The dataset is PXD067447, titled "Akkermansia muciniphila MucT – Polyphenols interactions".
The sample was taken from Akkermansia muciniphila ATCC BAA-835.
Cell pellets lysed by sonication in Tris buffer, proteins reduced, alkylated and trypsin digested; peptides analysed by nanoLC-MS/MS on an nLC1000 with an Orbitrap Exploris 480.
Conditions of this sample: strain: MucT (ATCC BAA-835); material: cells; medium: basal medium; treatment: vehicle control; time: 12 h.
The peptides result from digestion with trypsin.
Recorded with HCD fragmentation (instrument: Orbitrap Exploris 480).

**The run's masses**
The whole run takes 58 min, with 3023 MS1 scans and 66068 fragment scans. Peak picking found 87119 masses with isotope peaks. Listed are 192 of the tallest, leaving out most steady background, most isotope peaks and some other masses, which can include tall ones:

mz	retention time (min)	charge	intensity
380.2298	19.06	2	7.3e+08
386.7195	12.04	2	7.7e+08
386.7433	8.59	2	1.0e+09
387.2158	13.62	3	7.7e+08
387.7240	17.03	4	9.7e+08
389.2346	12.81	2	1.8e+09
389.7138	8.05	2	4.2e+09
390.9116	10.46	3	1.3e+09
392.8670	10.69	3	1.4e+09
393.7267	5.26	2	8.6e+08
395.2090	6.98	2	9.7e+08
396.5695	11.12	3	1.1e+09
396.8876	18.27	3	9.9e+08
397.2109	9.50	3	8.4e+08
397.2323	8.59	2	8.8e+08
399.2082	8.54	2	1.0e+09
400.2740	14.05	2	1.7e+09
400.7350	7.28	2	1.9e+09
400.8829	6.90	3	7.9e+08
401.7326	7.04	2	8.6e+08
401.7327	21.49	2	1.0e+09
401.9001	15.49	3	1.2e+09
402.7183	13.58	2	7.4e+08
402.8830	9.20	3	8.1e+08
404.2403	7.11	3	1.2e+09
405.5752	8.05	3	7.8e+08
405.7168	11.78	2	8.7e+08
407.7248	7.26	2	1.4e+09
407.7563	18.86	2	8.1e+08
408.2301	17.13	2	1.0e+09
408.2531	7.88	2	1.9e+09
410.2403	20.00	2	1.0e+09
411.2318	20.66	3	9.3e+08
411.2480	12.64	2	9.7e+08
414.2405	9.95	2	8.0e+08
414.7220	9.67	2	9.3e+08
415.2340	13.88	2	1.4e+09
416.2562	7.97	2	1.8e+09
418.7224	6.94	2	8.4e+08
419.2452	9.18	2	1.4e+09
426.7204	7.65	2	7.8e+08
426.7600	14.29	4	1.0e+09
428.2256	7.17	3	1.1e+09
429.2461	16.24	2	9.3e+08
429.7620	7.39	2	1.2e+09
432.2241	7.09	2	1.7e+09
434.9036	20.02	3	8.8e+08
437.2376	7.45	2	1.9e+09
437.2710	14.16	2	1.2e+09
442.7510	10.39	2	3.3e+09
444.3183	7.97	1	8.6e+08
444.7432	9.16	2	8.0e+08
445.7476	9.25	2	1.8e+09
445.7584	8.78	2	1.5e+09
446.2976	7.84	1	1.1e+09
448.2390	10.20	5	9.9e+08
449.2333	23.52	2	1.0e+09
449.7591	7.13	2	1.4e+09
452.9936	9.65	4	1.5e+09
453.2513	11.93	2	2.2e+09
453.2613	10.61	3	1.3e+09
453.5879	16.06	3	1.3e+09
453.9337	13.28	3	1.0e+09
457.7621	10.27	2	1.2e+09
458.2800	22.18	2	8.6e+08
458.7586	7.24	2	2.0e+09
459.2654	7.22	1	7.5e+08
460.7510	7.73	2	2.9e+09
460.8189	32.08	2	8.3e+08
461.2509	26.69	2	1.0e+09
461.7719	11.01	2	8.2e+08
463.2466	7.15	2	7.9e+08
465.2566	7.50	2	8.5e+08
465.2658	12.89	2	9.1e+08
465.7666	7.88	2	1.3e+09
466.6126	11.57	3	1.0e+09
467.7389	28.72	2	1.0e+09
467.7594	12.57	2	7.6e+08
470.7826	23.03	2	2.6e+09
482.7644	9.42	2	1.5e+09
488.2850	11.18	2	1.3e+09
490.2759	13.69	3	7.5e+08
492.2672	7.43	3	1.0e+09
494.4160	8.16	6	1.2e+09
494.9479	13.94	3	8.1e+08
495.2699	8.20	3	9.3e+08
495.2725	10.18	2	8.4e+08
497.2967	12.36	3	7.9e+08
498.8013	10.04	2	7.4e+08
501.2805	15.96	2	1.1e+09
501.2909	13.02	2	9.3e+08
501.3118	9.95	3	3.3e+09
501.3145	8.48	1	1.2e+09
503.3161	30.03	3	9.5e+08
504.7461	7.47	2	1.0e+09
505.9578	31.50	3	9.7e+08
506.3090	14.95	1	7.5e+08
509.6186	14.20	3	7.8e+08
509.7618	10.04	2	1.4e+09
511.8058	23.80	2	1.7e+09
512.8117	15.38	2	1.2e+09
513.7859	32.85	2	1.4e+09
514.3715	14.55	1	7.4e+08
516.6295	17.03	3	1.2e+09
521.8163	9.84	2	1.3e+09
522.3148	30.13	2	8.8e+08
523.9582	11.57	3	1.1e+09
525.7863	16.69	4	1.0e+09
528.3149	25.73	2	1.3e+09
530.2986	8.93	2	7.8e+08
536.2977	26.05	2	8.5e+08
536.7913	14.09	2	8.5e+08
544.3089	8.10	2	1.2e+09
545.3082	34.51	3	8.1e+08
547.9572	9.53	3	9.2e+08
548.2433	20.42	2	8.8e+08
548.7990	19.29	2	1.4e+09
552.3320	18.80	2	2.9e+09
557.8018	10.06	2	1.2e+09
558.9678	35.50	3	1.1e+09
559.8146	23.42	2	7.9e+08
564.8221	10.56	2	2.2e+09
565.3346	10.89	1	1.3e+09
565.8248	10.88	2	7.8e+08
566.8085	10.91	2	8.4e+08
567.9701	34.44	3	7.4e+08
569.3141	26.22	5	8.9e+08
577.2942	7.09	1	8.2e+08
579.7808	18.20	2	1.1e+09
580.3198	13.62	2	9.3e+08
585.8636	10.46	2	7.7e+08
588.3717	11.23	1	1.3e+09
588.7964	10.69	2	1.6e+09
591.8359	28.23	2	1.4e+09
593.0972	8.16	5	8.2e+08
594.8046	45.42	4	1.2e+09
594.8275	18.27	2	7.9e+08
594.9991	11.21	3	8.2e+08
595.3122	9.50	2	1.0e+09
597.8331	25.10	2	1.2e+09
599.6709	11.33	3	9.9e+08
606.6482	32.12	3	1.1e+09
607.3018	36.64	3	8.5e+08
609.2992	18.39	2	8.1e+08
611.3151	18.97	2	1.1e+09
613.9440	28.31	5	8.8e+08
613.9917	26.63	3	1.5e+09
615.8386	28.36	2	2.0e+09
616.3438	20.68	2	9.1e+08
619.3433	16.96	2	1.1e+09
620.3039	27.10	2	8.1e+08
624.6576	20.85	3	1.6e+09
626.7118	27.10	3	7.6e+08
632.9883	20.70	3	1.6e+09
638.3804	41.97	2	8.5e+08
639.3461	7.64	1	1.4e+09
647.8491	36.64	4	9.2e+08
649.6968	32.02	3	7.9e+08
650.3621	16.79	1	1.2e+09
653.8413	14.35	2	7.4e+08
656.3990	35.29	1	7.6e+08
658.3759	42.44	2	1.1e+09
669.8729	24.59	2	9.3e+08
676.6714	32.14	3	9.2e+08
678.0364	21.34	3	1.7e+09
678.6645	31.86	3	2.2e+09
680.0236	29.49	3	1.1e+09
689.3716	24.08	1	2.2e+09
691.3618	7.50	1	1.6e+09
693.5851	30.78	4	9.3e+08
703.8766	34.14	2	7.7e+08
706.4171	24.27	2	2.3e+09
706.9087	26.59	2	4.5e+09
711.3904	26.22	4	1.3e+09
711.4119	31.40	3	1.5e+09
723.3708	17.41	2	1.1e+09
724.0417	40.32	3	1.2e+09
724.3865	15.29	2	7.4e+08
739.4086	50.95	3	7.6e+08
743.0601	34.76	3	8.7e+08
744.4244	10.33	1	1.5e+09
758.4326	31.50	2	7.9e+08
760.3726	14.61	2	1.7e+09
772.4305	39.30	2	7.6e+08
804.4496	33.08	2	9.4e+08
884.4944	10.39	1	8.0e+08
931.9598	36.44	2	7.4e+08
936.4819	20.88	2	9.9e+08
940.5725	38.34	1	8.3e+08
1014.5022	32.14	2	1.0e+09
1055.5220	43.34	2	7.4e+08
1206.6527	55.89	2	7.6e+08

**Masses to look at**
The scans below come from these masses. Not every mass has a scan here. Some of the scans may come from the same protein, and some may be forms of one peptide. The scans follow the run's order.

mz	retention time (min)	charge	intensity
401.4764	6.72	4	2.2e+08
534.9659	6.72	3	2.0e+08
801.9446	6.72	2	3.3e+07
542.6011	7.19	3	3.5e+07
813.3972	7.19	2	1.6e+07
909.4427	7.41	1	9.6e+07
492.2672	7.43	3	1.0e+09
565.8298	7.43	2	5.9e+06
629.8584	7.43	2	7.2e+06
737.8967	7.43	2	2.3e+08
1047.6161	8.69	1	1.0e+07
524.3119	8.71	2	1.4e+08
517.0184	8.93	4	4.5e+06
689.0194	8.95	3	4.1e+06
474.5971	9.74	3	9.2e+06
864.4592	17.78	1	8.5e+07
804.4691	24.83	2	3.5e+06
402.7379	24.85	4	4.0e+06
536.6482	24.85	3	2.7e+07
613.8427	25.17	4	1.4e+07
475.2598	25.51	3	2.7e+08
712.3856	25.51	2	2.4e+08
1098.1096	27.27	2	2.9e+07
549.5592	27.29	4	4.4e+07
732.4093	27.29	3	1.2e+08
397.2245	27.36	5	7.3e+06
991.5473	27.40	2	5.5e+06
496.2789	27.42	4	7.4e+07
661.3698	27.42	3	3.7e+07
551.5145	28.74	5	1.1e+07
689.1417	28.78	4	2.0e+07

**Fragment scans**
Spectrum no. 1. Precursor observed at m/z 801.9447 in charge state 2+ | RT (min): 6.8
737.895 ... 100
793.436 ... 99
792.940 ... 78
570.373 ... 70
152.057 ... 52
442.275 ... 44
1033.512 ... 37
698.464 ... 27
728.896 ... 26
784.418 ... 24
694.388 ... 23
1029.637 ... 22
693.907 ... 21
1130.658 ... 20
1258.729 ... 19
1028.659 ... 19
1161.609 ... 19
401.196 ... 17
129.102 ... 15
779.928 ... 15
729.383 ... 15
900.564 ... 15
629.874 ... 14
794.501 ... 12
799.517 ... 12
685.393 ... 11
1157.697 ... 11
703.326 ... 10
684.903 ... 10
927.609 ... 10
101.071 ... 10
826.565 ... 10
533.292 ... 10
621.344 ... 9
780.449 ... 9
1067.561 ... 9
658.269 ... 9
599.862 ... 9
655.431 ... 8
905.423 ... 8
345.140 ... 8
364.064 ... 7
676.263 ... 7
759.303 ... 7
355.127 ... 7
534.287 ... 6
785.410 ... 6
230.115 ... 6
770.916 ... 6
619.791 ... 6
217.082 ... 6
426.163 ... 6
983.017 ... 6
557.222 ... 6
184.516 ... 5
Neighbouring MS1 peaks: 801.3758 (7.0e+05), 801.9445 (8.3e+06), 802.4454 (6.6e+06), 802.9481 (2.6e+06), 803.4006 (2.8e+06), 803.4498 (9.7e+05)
Peptide: SEQTETTKKPGLRK (confident, 99%)
Protein: Small ribosomal subunit protein uS17 (rpsQ, B2UMT0)
Ion assignments:
793.436,parent-NH3++
792.940,parent-H2O++
570.373,y5
1033.512,b9
698.464,y6
728.896,b13++
693.907,y12++
1258.729,y11
1028.659,y9
129.102,y1-H2O
629.874,y11++
685.393,y12-NH3++
1157.697,y10
684.903,y12-H2O++
927.609,y8
101.071,Q immonium
826.565,y7
658.269,b6-H2O
905.423,b8
345.140,b3
759.303,b7-H2O
230.115,QT internal
217.082,b2
557.222,b5-H2O

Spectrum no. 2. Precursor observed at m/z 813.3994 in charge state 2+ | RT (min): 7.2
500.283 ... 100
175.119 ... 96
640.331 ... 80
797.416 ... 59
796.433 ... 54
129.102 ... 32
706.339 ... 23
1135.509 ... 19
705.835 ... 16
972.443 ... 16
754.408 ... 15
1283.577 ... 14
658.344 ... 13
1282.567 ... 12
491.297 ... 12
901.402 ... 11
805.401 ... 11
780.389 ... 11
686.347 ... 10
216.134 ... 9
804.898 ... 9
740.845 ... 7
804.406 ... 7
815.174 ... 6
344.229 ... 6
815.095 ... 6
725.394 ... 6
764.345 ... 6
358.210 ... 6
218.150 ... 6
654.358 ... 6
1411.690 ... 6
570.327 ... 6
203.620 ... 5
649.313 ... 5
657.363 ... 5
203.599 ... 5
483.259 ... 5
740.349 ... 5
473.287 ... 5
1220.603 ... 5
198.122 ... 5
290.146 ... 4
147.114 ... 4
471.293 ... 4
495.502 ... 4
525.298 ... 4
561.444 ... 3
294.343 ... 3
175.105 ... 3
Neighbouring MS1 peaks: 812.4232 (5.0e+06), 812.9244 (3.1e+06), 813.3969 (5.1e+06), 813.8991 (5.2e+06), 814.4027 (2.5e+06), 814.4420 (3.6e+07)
Peptide: SKKFYAHDENSTAK (confident, 99%)
Protein: Small ribosomal subunit protein uS17 (rpsQ, B2UMT0)
Ion assignments:
129.102,y1-H2O
706.339,y12++ M+1
1135.509,y10
705.835,y12++
972.443,y9
1283.577,y11 M+1
1282.567,y11
491.297,b4
901.402,y8
805.401,parent-NH3++ M+1
216.134,b2
804.898,parent-NH3++
740.845,b13++ M+1
804.406,parent-H2O++
344.229,b3
725.394,b6
764.345,y7
218.150,y2
654.358,b5
649.313,y6
740.349,b13++
473.287,b4-H2O
198.122,b2-H2O
147.114,y1

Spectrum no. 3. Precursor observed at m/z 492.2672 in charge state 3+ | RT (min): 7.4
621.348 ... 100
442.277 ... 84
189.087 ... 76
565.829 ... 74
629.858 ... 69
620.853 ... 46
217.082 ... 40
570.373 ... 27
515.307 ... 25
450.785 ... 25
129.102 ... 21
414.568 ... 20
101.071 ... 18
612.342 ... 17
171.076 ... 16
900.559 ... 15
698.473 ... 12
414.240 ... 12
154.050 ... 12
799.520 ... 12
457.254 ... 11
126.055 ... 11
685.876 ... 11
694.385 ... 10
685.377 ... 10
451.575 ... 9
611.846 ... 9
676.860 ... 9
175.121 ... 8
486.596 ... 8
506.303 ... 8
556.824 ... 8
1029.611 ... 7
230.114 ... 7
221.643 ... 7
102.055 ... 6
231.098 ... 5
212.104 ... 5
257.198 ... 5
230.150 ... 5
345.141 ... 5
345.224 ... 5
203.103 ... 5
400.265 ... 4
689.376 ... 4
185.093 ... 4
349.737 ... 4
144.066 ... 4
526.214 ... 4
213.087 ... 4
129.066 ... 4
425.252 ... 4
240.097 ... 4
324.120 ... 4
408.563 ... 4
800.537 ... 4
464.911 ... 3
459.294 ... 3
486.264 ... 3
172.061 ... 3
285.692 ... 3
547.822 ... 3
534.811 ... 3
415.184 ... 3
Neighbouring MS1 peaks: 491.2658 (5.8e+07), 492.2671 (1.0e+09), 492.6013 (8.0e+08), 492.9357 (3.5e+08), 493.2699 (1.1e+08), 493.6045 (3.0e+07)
Relative to scan 1, the neutral mass is about 128.10 Da lighter. The peaks in common include scan 1's b2 and b3. Moved by the same mass: scan 1's y5 to 442.277 (y4 here), y6 to 570.373 (y5 here), y7 to 698.473 (y6 here), y8 to 799.520 (y7 here), y9 to 900.559 (y8 here).
Peptide: SEQTETTKKPGLR (confident, 99%)
Protein: Small ribosomal subunit protein uS17 (rpsQ, B2UMT0)
Ion assignments:
621.348,y11-NH3++
442.277,y4
189.087,a2
565.829,y10++
629.858,y11++
620.853,y11-H2O++
217.082,b2
570.373,y5
515.307,y9++
450.785,y8++
101.071,Q immonium
900.559,y8
698.473,y6
799.520,y7
685.876,y12-NH3++
694.385,y12++
685.377,y12-H2O++
175.121,y1
486.596,parent-NH3+++
506.303,y9-H2O++
556.824,y10-H2O++
1029.611,y9
230.114,QT internal
221.643,y4++
102.055,E immonium
231.098,TE internal
212.104,QT-H2O internal
257.198,KK internal
230.150,TK internal
345.141,b3
345.224,y3
203.103,TT internal
400.265,y7++
185.093,TT-H2O internal
349.737,y6++
213.087,TE-H2O internal
425.252,y4-NH3
459.294,TTKK internal
486.264,parent-H2O+++
285.692,y5++

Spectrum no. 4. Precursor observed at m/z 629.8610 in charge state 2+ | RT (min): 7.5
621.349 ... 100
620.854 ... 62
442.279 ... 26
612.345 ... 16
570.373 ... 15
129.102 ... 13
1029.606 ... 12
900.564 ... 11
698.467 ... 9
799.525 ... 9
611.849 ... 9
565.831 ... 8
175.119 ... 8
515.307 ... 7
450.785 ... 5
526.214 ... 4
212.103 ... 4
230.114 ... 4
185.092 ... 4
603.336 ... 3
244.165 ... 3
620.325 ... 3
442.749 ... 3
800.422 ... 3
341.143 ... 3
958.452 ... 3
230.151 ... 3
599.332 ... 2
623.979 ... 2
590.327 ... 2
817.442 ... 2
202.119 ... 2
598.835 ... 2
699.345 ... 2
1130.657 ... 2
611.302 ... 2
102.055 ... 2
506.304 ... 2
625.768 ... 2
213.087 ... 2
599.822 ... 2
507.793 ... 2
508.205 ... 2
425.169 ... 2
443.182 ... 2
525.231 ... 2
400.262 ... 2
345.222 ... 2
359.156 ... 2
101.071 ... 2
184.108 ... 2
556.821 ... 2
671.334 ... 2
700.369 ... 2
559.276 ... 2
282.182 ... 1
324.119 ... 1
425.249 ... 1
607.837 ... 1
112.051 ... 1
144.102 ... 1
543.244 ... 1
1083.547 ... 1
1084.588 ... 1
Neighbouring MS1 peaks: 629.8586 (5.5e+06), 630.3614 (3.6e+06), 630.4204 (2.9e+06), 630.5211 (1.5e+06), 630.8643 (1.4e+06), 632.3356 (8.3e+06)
Against scan 3, the neutral mass is about 216.07 Da lighter. The two peak together, so the shorter may have broken off the longer in the ion source. Recurring here: scan 3's y5, y6, y7++, y8, y8++, y9, y9++ and y10++.
Peptide: QTETTKKPGLR (confident, 99%)
Protein: Small ribosomal subunit protein uS17 (rpsQ, B2UMT0)
Ion assignments:
621.349,parent-NH3++
620.854,parent-H2O++
442.279,y4
570.373,y5
1029.606,y9
900.564,y8
698.467,y6
565.831,y10++
175.119,y1
515.307,y9++
450.785,y8++
212.103,b2-H2O
230.114,b2
800.422,b7-NH3
341.143,b3-H2O
230.151,TK internal
817.442,b7
202.119,a2
1130.657,y10
102.055,E immonium
506.304,y9-H2O++
213.087,b2-NH3
443.182,b4-NH3
400.262,y7++
345.222,y3
359.156,b3
101.071,a1
556.821,y10-H2O++
671.334,b6-H2O
425.249,y4-NH3
543.244,b5-H2O

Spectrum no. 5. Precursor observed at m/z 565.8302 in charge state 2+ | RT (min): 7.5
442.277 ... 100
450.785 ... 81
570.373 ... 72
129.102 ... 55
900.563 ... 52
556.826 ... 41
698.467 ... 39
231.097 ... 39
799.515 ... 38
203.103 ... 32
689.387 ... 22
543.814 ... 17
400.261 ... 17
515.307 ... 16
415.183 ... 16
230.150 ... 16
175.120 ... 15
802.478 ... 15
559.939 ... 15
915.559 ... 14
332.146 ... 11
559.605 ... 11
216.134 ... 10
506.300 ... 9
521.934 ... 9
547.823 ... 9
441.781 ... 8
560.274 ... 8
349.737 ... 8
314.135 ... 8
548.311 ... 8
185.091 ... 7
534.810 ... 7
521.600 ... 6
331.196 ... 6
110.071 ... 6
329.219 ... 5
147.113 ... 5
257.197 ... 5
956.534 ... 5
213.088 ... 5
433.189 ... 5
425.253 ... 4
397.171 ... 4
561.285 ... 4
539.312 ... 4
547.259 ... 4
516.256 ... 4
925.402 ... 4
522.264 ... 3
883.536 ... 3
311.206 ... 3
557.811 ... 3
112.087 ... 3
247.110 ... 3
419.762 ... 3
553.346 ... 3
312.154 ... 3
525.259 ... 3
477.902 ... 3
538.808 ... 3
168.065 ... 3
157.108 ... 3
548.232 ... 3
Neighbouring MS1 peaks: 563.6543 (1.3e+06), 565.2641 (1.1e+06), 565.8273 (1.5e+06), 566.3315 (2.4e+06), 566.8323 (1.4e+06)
Compared with scan 4, the neutral mass is about 128.06 Da lighter. The two peak together, so the shorter may have broken off the longer in the ion source. Recurring here: that scan's y1, y4, y5, y6, y7++, y8, y8++ and y9++. Shifted by that mass: that scan's b3 to 231.097 (b2 here), b7 to 689.387 (b6 here).
Peptide: TETTKKPGLR (confident, 99%)
Protein: Small ribosomal subunit protein uS17 (rpsQ, B2UMT0)
Ion assignments:
442.277,y4
450.785,y8++
570.373,y5
900.563,y8
556.826,parent-H2O++
698.467,y6
231.097,b2
799.515,y7
203.103,a2
689.387,b6
400.261,y7++
515.307,y9++
415.183,b4-H2O
230.150,TK internal
175.120,y1
332.146,b3
506.300,y9-H2O++
441.781,y8-H2O++
349.737,y6++
314.135,b3-H2O
331.196,TTK internal
257.197,KK internal
956.534,b9
213.088,b2-H2O
433.189,b4
425.253,y4-NH3
561.285,b5
883.536,y8-NH3
112.087,R-NH3 immonium
553.346,y5-NH3
157.108,y1-H2O

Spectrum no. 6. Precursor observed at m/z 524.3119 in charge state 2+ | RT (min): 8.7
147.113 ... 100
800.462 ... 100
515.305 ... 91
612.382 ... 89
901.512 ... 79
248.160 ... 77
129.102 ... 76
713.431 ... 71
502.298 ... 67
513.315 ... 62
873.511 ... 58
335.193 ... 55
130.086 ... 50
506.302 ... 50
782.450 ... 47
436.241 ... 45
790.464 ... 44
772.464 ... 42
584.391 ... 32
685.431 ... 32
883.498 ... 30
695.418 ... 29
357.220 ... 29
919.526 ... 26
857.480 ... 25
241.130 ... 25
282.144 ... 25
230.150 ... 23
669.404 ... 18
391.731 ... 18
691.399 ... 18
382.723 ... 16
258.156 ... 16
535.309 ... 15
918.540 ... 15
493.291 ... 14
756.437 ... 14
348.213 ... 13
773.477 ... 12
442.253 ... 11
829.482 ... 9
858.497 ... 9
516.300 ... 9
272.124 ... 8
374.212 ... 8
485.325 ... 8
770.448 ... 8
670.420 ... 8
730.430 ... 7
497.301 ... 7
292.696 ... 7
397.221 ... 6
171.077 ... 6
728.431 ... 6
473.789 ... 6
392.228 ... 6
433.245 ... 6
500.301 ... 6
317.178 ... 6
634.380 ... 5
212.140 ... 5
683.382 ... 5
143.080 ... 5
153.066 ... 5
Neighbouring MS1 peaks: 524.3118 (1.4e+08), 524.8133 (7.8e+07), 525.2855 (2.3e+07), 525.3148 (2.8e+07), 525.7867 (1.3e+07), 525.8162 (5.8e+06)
Peptide: TRVGVVTSTK (confident, 99%)
Protein: Small ribosomal subunit protein uS17 (rpsQ, B2UMT0)
Ion assignments:
147.113,y1
800.462,b8
515.305,parent-H2O++
612.382,b6
901.512,b9
248.160,y2
129.102,y1-H2O
713.431,b7
513.315,b5
873.511,a9
335.193,y3
130.086,y1-NH3
782.450,b8-H2O
436.241,y4
790.464,y8
772.464,y8-H2O
584.391,a6
685.431,a7
883.498,b9-H2O
695.418,b7-H2O
357.220,b3
241.130,b2-NH3
230.150,y2-H2O
391.731,b8-H2O++
691.399,y7
258.156,b2
535.309,y5
348.213,b7-H2O++
442.253,b9-H2O++
397.221,b4-NH3
473.789,y9++
634.380,y6

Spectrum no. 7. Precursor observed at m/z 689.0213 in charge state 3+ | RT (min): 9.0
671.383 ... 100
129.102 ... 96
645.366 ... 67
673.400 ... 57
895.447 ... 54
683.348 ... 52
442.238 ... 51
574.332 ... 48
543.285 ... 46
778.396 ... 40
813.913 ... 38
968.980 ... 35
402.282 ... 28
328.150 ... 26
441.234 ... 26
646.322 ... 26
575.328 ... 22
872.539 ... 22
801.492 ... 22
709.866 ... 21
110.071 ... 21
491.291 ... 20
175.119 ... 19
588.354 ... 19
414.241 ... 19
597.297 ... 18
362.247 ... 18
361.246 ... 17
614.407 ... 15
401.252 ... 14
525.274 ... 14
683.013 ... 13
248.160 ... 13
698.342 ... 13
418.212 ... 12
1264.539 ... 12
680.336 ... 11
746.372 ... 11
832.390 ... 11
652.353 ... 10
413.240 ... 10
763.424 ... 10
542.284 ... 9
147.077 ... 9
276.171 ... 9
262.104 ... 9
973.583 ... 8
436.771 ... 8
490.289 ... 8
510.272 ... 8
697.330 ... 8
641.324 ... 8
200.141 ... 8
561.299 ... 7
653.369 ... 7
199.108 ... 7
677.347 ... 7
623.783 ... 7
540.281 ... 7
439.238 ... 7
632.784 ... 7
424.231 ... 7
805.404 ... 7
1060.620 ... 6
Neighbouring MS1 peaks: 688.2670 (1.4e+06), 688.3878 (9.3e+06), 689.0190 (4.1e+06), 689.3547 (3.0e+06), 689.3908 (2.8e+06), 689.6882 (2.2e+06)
Peptide: KFYAHDENSTAKVGDKVR (confident, 99%)
Protein: Small ribosomal subunit protein uS17 (rpsQ, B2UMT0)
Ion assignments:
673.400,y6
895.447,y16++
683.348,parent-NH3+++
574.332,y5
778.396,y14++
813.913,y15++
968.980,y17++
402.282,y3
646.322,y17+++
872.539,y8
801.492,y7
709.866,y13++
110.071,H immonium
175.119,y1
597.297,y16+++
401.252,y7++
683.013,parent-H2O+++
746.372,b13++
832.390,b15++
652.353,y12++
276.171,b2
973.583,y9
436.771,y8++
510.272,b4
200.141,AK internal
623.783,b11-H2O++
439.238,b3
632.784,b11++
805.404,y15-NH3++
1060.620,y10

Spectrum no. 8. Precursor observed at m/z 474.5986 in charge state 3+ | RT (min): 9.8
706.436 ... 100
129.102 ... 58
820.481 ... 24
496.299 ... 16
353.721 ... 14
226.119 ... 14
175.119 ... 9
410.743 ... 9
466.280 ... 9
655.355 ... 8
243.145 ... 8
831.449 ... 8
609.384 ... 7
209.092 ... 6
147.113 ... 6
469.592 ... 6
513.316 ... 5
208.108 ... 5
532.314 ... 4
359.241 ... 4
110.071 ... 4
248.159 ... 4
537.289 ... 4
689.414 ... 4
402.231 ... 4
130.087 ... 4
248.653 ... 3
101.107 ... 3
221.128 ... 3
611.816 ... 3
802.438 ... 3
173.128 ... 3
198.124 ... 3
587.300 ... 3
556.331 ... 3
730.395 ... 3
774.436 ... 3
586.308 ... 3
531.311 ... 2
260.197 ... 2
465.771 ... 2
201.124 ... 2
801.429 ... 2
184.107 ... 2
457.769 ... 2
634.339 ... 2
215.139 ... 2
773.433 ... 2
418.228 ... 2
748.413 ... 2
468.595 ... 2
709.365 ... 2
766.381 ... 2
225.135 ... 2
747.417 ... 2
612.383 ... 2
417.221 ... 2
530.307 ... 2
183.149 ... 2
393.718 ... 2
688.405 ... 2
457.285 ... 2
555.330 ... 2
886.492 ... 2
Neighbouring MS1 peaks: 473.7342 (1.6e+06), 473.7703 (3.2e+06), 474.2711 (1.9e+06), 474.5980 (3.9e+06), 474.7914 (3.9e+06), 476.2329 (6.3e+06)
Against scan 6, this peptide measures about 374.16 Da heavier. Shared peaks include scan 6's b5, b6 and y1. Shifted by that mass: scan 6's y3 to 709.365 (y6 here).
Peptide: TRVGVVTSTKMDK (fairly confident, 90%)
Protein: Small ribosomal subunit protein uS17 (rpsQ, B2UMT0)
Ion assignments:
129.102,y1-H2O
147.113,y1
513.316,b5
248.159,b5-H2O++
130.087,y1-NH3
101.107,K immonium
468.595,parent-H2O+++
709.365,y6
612.383,b6
Probable second peptide in the scan: KNPLHALR [z=2] - y1 175.119, b2 243.145, y3 359.241, y4 496.299, y5 609.384, y6 706.436, y7 820.481

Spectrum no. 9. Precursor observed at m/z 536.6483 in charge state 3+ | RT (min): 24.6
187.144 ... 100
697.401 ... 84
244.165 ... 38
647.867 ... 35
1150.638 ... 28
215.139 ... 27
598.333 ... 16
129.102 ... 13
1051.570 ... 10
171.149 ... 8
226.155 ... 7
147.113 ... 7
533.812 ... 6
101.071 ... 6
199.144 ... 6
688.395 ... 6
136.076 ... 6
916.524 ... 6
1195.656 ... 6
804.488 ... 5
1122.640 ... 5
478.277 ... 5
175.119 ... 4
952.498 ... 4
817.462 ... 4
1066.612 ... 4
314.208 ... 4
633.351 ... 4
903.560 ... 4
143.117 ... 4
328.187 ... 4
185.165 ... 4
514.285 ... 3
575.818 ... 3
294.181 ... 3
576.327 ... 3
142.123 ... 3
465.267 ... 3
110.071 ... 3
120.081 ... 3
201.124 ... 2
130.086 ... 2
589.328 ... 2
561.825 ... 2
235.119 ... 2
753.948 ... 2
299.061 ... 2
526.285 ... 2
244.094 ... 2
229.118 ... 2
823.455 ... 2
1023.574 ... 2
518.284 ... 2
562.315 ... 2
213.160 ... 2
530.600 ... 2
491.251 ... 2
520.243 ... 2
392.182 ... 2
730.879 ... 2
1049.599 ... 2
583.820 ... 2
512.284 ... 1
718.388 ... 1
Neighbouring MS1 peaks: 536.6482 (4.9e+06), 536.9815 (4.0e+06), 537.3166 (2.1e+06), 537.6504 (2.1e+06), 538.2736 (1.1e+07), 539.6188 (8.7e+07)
Peptide: TIVVEYVARVPHPK (confident, 99%)
Protein: Small ribosomal subunit protein uS17 (rpsQ, B2UMT0)
Ion assignments:
187.144,a2
697.401,y12++
244.165,y2
647.867,y11++
215.139,b2
598.333,y10++
129.102,y1-H2O
171.149,VV-CO internal
226.155,y2-H2O
147.113,y1
533.812,y9++
199.144,VV internal
688.395,y12-H2O++
136.076,Y immonium
1195.656,y10
804.488,y7
478.277,y4
1066.612,y9
314.208,b3
903.560,y8
328.187,VVE internal
185.165,IV-CO internal
465.267,y12+++
110.071,H immonium
201.124,VE-CO internal
130.086,y1-NH3
589.328,y10-H2O++
235.119,PH internal
753.948,y13++
229.118,VE internal
213.160,IV internal
491.251,VVEY internal
392.182,VEY internal

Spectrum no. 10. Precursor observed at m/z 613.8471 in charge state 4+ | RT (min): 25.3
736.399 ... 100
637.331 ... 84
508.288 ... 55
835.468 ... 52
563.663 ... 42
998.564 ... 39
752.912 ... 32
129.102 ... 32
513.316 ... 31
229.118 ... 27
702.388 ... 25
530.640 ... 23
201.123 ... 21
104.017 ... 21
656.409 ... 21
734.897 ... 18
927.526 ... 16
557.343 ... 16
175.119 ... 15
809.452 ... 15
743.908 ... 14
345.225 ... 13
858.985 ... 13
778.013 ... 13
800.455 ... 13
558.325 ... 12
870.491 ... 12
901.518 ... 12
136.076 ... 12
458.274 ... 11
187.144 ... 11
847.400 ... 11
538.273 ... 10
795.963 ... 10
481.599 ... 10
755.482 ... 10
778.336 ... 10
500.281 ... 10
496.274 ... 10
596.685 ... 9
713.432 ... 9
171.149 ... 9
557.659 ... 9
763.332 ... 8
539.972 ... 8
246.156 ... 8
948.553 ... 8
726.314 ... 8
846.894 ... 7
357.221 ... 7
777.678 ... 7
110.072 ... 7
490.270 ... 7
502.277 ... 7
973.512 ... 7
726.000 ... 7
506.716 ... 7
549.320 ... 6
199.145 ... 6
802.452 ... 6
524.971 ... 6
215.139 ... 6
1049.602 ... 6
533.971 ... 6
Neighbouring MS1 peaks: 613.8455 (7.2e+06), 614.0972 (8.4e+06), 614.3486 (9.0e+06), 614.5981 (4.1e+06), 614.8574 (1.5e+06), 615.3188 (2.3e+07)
Against scan 6, this peptide measures about 1404.75 Da heavier. Shared peaks include scan 6's b3, b5, b7 and b9.
Peptide: TRVGVVTSTKMDKTIVVEYVAR (confident, 99%)
Protein: Small ribosomal subunit protein uS17 (rpsQ, B2UMT0)
Ion assignments:
736.399,y6
637.331,y5
508.288,y4
835.468,y7
752.912,b14++
513.316,b5
229.118,VE internal
702.388,b13++
201.123,VT internal
175.119,y1
809.452,b15++
743.908,b14-H2O++
345.225,y3
858.985,b16++
901.518,b9
136.076,Y immonium
187.144,TI-CO internal
713.432,b7
171.149,VV-CO internal
539.972,b15+++
246.156,y2
948.553,y8
357.221,b3
502.277,b14+++
199.145,VV internal
215.139,TI internal
1049.602,y9

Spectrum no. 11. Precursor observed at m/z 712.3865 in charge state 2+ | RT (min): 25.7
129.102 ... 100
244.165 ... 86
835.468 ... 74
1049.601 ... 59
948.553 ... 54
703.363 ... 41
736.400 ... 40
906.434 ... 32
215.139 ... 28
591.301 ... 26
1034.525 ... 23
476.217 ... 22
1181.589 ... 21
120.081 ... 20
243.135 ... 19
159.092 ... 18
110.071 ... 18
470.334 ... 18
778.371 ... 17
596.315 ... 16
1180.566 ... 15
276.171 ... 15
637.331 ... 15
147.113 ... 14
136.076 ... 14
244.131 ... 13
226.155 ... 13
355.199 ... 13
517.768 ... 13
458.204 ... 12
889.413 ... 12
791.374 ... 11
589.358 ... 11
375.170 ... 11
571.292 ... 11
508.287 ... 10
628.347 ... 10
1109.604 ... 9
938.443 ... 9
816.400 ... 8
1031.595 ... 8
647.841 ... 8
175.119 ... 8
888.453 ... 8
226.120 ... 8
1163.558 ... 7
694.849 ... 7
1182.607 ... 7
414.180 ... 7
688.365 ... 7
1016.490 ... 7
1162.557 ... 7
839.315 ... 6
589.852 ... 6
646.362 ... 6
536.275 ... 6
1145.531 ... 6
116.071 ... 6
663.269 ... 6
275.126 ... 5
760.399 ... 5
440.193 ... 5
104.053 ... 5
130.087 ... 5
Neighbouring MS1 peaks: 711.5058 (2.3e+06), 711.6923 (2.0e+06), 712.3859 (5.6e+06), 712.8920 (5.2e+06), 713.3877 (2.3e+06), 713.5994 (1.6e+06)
Relative to scan 10, this peptide measures about 1028.60 Da lighter. The peaks in common include that scan's y1, y4, y5, y6, y7, y8 and y9.
Peptide: MDKTIVVEYVAR (confident, 99%)
Protein: Small ribosomal subunit protein uS17 (rpsQ, B2UMT0)
Ion assignments:
835.468,y7
1049.601,y9
948.553,y8
736.400,y6
476.217,b4
637.331,y5
136.076,Y immonium
458.204,b4-H2O
375.170,b3
571.292,b5-H2O
508.287,y4
1031.595,y9-H2O
175.119,y1
688.365,b6
104.053,M immonium

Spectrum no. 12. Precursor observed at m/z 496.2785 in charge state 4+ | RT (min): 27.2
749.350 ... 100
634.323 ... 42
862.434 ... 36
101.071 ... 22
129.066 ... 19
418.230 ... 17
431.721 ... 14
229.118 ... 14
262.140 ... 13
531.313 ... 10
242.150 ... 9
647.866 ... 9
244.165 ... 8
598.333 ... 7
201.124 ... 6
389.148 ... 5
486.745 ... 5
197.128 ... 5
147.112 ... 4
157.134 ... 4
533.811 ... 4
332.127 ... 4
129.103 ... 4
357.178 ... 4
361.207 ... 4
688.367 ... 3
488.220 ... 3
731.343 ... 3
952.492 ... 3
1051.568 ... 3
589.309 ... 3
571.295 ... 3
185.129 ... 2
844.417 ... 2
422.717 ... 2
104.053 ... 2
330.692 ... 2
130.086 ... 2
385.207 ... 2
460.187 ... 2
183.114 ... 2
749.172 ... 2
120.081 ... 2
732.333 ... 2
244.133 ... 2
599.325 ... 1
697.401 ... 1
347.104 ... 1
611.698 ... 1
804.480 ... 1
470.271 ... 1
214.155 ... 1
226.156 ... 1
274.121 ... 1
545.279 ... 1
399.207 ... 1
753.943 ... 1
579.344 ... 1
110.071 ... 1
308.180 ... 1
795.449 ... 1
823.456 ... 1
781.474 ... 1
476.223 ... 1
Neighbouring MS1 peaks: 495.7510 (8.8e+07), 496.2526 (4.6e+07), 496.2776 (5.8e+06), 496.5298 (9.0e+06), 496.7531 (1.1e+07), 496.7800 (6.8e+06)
Compared with scan 9, this peptide measures about 374.16 Da heavier. Recurring here: scan 9's y1, y2, y7, y9++, y10++, y11++, y12++ and y13++. Moved by the same mass: scan 9's b3 to 688.367 (b6 here).
Peptide: MDKTIVVEYVARVPHPK (fairly confident, 90%)
Protein: Small ribosomal subunit protein uS17 (rpsQ, B2UMT0)
Ion assignments:
647.866,y11++
244.165,y2
598.333,y10++
147.112,y1
533.811,y9++
129.103,y1-H2O
688.367,b6
571.295,b5-H2O
104.053,M immonium
130.086,y1-NH3
697.401,y12++
804.480,y7
226.156,y2-H2O
753.943,y13++
579.344,y15+++
110.071,H immonium
476.223,b4
Probable second peptide in the scan: GALDCLGVDK [z=2] - b2 129.066, b3 242.150, y2 262.140, b4 357.178, y3 361.207, y4 418.230, b5 460.187, y5 531.313, y6 634.323, y7 749.350, y8 862.434

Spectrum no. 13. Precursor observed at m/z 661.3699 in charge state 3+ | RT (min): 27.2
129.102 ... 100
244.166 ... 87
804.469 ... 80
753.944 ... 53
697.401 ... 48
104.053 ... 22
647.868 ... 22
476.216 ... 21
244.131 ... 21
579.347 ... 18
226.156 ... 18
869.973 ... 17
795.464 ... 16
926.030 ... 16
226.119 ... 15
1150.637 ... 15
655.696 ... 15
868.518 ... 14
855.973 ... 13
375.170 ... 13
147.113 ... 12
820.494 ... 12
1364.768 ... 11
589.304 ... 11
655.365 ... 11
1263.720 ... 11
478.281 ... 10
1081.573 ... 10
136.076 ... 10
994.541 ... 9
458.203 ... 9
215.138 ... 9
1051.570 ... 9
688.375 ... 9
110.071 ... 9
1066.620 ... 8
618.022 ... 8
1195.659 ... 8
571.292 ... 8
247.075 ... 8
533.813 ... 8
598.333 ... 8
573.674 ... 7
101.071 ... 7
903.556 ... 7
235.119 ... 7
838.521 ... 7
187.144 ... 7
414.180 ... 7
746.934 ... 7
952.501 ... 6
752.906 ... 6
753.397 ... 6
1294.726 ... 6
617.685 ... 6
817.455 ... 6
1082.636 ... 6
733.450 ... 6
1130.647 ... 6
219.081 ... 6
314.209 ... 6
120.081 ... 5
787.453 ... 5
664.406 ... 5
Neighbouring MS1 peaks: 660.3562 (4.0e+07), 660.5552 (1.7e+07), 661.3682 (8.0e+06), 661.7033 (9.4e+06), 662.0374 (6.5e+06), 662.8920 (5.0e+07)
Same neutral mass as scan 12, in a different charge state and at about the same time. The peaks in common include scan 12's y1, y2, y9++, y10++, y11++, y12++, y13++ and y15+++.
Peptide: MDKTIVVEYVARVPHPK (confident, 99%)
Protein: Small ribosomal subunit protein uS17 (rpsQ, B2UMT0)
Ion assignments:
129.102,y1-H2O
244.166,y2
753.944,y13++
697.401,y12++
104.053,M immonium
647.868,y11++
476.216,b4
244.131,DK internal
579.347,y15+++
226.156,y2-H2O
869.973,b15++
795.464,y14-H2O++
926.030,y16++
655.696,parent-NH3+++
868.518,y15++
375.170,b3
147.113,y1
589.304,b5
655.365,parent-H2O+++
478.281,y4
136.076,Y immonium
458.203,b4-H2O
215.138,TI internal
688.375,b6
110.071,H immonium
1066.620,y9
618.022,y16+++ M+1
1195.659,y10
571.292,b5-H2O
247.075,b2
533.813,y9++
598.333,y10++
903.556,y8
235.119,PH internal
187.144,TI-CO internal
752.906,b13++
1294.726,y11
617.685,y16+++
733.450,y6
219.081,a2
314.209,TIV internal

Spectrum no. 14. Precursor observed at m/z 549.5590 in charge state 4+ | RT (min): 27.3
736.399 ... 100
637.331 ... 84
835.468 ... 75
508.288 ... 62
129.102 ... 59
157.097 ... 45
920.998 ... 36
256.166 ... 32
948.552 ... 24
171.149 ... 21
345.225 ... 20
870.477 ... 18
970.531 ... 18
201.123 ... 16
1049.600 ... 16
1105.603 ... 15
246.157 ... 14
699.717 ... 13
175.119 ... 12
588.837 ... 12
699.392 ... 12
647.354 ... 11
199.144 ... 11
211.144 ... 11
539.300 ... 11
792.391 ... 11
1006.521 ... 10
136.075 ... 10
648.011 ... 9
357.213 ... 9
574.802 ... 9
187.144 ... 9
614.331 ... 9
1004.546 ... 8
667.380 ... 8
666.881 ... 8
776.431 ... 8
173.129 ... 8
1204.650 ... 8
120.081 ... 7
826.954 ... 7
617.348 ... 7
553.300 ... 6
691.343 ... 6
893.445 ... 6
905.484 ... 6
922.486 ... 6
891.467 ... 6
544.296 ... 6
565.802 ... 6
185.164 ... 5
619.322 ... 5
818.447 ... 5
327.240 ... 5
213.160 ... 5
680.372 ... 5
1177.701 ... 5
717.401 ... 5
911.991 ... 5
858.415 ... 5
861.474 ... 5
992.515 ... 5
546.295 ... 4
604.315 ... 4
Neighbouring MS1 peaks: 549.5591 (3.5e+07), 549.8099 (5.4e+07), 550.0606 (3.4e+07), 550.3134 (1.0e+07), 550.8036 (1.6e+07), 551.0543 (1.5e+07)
Against scan 10, this peptide measures about 257.15 Da lighter. Recurring here: that scan's y2, y3, y4, y5, y6, y7, y8 and y9. Shifted by that mass: that scan's b5 to 256.166 (b3 here).
Peptide: VGVVTSTKMDKTIVVEYVAR (confident, 99%)
Protein: Small ribosomal subunit protein uS17 (rpsQ, B2UMT0)
Ion assignments:
736.399,y6
637.331,y5
835.468,y7
508.288,y4
129.102,a2
157.097,b2
920.998,y16++
256.166,b3
948.552,y8
171.149,VV-CO internal
345.225,y3
870.477,y15++
970.531,y17++
201.123,VT internal
1049.600,y9
246.157,y2
175.119,y1
699.392,y19+++
647.354,y17+++
199.144,VV internal
136.075,Y immonium
357.213,GVVT internal
614.331,y16+++
776.431,y13++
173.129,VT-CO internal
826.954,y14++
185.164,IV-CO internal
619.322,y5-H2O
818.447,y7-NH3
213.160,IV internal
680.372,y18+++
1177.701,y10
911.991,y16-H2O++
861.474,y15-H2O++

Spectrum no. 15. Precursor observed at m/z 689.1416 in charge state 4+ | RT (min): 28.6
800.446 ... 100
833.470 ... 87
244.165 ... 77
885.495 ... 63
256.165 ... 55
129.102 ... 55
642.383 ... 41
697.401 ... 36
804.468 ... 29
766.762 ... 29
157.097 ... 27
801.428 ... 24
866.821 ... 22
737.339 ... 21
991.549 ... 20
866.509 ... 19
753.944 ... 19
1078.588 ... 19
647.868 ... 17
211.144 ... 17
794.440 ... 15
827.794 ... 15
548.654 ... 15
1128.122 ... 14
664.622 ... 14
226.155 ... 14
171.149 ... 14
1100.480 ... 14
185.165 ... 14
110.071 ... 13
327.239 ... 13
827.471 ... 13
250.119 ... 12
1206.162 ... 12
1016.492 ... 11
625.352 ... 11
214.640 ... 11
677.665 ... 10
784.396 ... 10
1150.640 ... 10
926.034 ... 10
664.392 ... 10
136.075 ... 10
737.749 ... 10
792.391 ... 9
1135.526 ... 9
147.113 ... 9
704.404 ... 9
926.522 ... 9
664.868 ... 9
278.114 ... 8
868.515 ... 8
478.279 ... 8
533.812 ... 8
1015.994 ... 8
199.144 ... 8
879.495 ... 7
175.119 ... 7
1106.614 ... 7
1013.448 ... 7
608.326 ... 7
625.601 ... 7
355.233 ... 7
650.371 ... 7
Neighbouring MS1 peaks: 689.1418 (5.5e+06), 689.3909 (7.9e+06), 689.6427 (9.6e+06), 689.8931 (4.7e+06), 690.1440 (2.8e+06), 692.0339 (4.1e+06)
Compared with scan 14, the neutral mass is about 558.33 Da heavier. Shared peaks include scan 14's b2 and b3. Shifted by that mass, divided by the ion's charge: scan 14's y16+++ to 800.446 (y21+++ here), y17+++ to 833.470 (y22+++ here), y19+++ to 885.495 (y24+++ here).
Peptide: VGVVTSTKMDKTIVVEYVARVPHPK (confident, 99%)
Protein: Small ribosomal subunit protein uS17 (rpsQ, B2UMT0)
Ion assignments:
800.446,y21+++
833.470,y22+++
244.165,y2
885.495,y24+++
256.165,b3
129.102,a2
697.401,y12++
766.762,y20+++
157.097,b2
991.549,y17++
753.944,y13++
647.868,y11++
226.155,y2-H2O
171.149,VV-CO internal
110.071,H immonium
327.239,a4
625.352,y22++++
926.034,y16++
136.075,Y immonium
737.749,y19+++
147.113,y1
868.515,y15++
478.279,y4
533.812,y9++
199.144,VV internal
625.601,y22++++ M+1
355.233,b4

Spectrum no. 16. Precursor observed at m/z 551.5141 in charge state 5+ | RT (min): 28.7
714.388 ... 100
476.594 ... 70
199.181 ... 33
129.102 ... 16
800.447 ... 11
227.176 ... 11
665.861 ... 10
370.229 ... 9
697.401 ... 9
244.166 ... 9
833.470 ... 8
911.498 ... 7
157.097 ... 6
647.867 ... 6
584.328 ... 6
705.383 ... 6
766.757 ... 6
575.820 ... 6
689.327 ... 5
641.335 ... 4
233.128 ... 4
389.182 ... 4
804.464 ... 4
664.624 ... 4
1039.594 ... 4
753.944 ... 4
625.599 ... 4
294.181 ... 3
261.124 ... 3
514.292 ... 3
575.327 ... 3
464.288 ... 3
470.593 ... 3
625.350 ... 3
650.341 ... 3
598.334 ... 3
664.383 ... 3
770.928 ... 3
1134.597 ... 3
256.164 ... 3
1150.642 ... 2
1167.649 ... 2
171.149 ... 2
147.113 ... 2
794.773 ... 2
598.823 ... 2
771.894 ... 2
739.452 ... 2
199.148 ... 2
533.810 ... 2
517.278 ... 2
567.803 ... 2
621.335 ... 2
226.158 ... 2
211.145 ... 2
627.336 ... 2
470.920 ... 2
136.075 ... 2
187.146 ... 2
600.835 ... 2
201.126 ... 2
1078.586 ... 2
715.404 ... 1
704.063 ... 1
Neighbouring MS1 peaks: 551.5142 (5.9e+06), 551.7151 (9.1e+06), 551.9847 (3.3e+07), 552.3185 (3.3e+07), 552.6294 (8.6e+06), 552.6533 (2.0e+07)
Same neutral mass as scan 15, in a different charge state and at about the same time. Recurring here: that scan's y2, y9++, y11++, y12++, y13++, y20+++, y21+++ and y22+++.
Peptide: VGVVTSTKMDKTIVVEYVARVPHPK (confident, 99%)
Protein: Small ribosomal subunit protein uS17 (rpsQ, B2UMT0)
Ion assignments:
129.102,a2
800.447,y21+++
697.401,y12++
244.166,y2
833.470,y22+++
157.097,b2
647.867,y11++
766.757,y20+++
804.464,y14++
753.944,y13++
598.334,y10++
256.164,b3
147.113,y1
533.810,y9++
136.075,Y immonium
704.063,y18+++
Probable second peptide in the scan: LLPYQKGDFKGIFK [z=3] - b2 227.176, y2 294.181, y4 464.288, y6 739.452, y8 911.498, y9 1039.594, y10 1167.649

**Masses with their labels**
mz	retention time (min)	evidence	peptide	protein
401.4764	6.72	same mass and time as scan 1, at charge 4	SEQTETTKKPGLRK	rpsQ
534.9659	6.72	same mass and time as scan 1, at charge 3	SEQTETTKKPGLRK	rpsQ
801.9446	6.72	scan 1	SEQTETTKKPGLRK	rpsQ
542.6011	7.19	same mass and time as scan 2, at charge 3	SKKFYAHDENSTAK	rpsQ
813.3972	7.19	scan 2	SKKFYAHDENSTAK	rpsQ
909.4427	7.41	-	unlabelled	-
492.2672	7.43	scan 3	SEQTETTKKPGLR	rpsQ
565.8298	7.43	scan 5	TETTKKPGLR	rpsQ
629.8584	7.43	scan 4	QTETTKKPGLR	rpsQ
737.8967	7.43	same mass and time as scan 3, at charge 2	SEQTETTKKPGLR	rpsQ
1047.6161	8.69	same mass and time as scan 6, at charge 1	TRVGVVTSTK	rpsQ
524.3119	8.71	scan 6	TRVGVVTSTK	rpsQ
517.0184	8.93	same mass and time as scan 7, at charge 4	KFYAHDENSTAKVGDKVR	rpsQ
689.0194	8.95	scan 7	KFYAHDENSTAKVGDKVR	rpsQ
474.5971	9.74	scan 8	TRVGVVTSTKMDK	rpsQ
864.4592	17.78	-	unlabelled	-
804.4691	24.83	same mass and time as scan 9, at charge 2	TIVVEYVARVPHPK	rpsQ
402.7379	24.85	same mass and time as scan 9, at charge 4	TIVVEYVARVPHPK	rpsQ
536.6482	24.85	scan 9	TIVVEYVARVPHPK	rpsQ
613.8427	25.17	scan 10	TRVGVVTSTKMDKTIVVEYVAR	rpsQ
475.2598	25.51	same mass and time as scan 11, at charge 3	MDKTIVVEYVAR	rpsQ
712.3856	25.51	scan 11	MDKTIVVEYVAR	rpsQ
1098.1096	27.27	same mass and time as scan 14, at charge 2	VGVVTSTKMDKTIVVEYVAR	rpsQ
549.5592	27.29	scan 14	VGVVTSTKMDKTIVVEYVAR	rpsQ
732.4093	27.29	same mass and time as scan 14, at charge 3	VGVVTSTKMDKTIVVEYVAR	rpsQ
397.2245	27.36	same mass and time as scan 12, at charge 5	MDKTIVVEYVARVPHPK	rpsQ
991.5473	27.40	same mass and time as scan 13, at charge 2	MDKTIVVEYVARVPHPK	rpsQ
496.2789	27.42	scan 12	MDKTIVVEYVARVPHPK	rpsQ
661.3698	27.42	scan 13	MDKTIVVEYVARVPHPK	rpsQ
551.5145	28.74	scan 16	VGVVTSTKMDKTIVVEYVARVPHPK	rpsQ
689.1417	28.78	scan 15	VGVVTSTKMDKTIVVEYVARVPHPK	rpsQ

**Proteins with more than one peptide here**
- Scans 1, 2, 3, 4, 5, 6, 7, 8, 9, 10, 11, 12, 13, 14, 15 and 16: 14 peptides of Small ribosomal subunit protein uS17 (rpsQ, B2UMT0). These scans cover residues 2-42 and 50-69 of its 90 residues.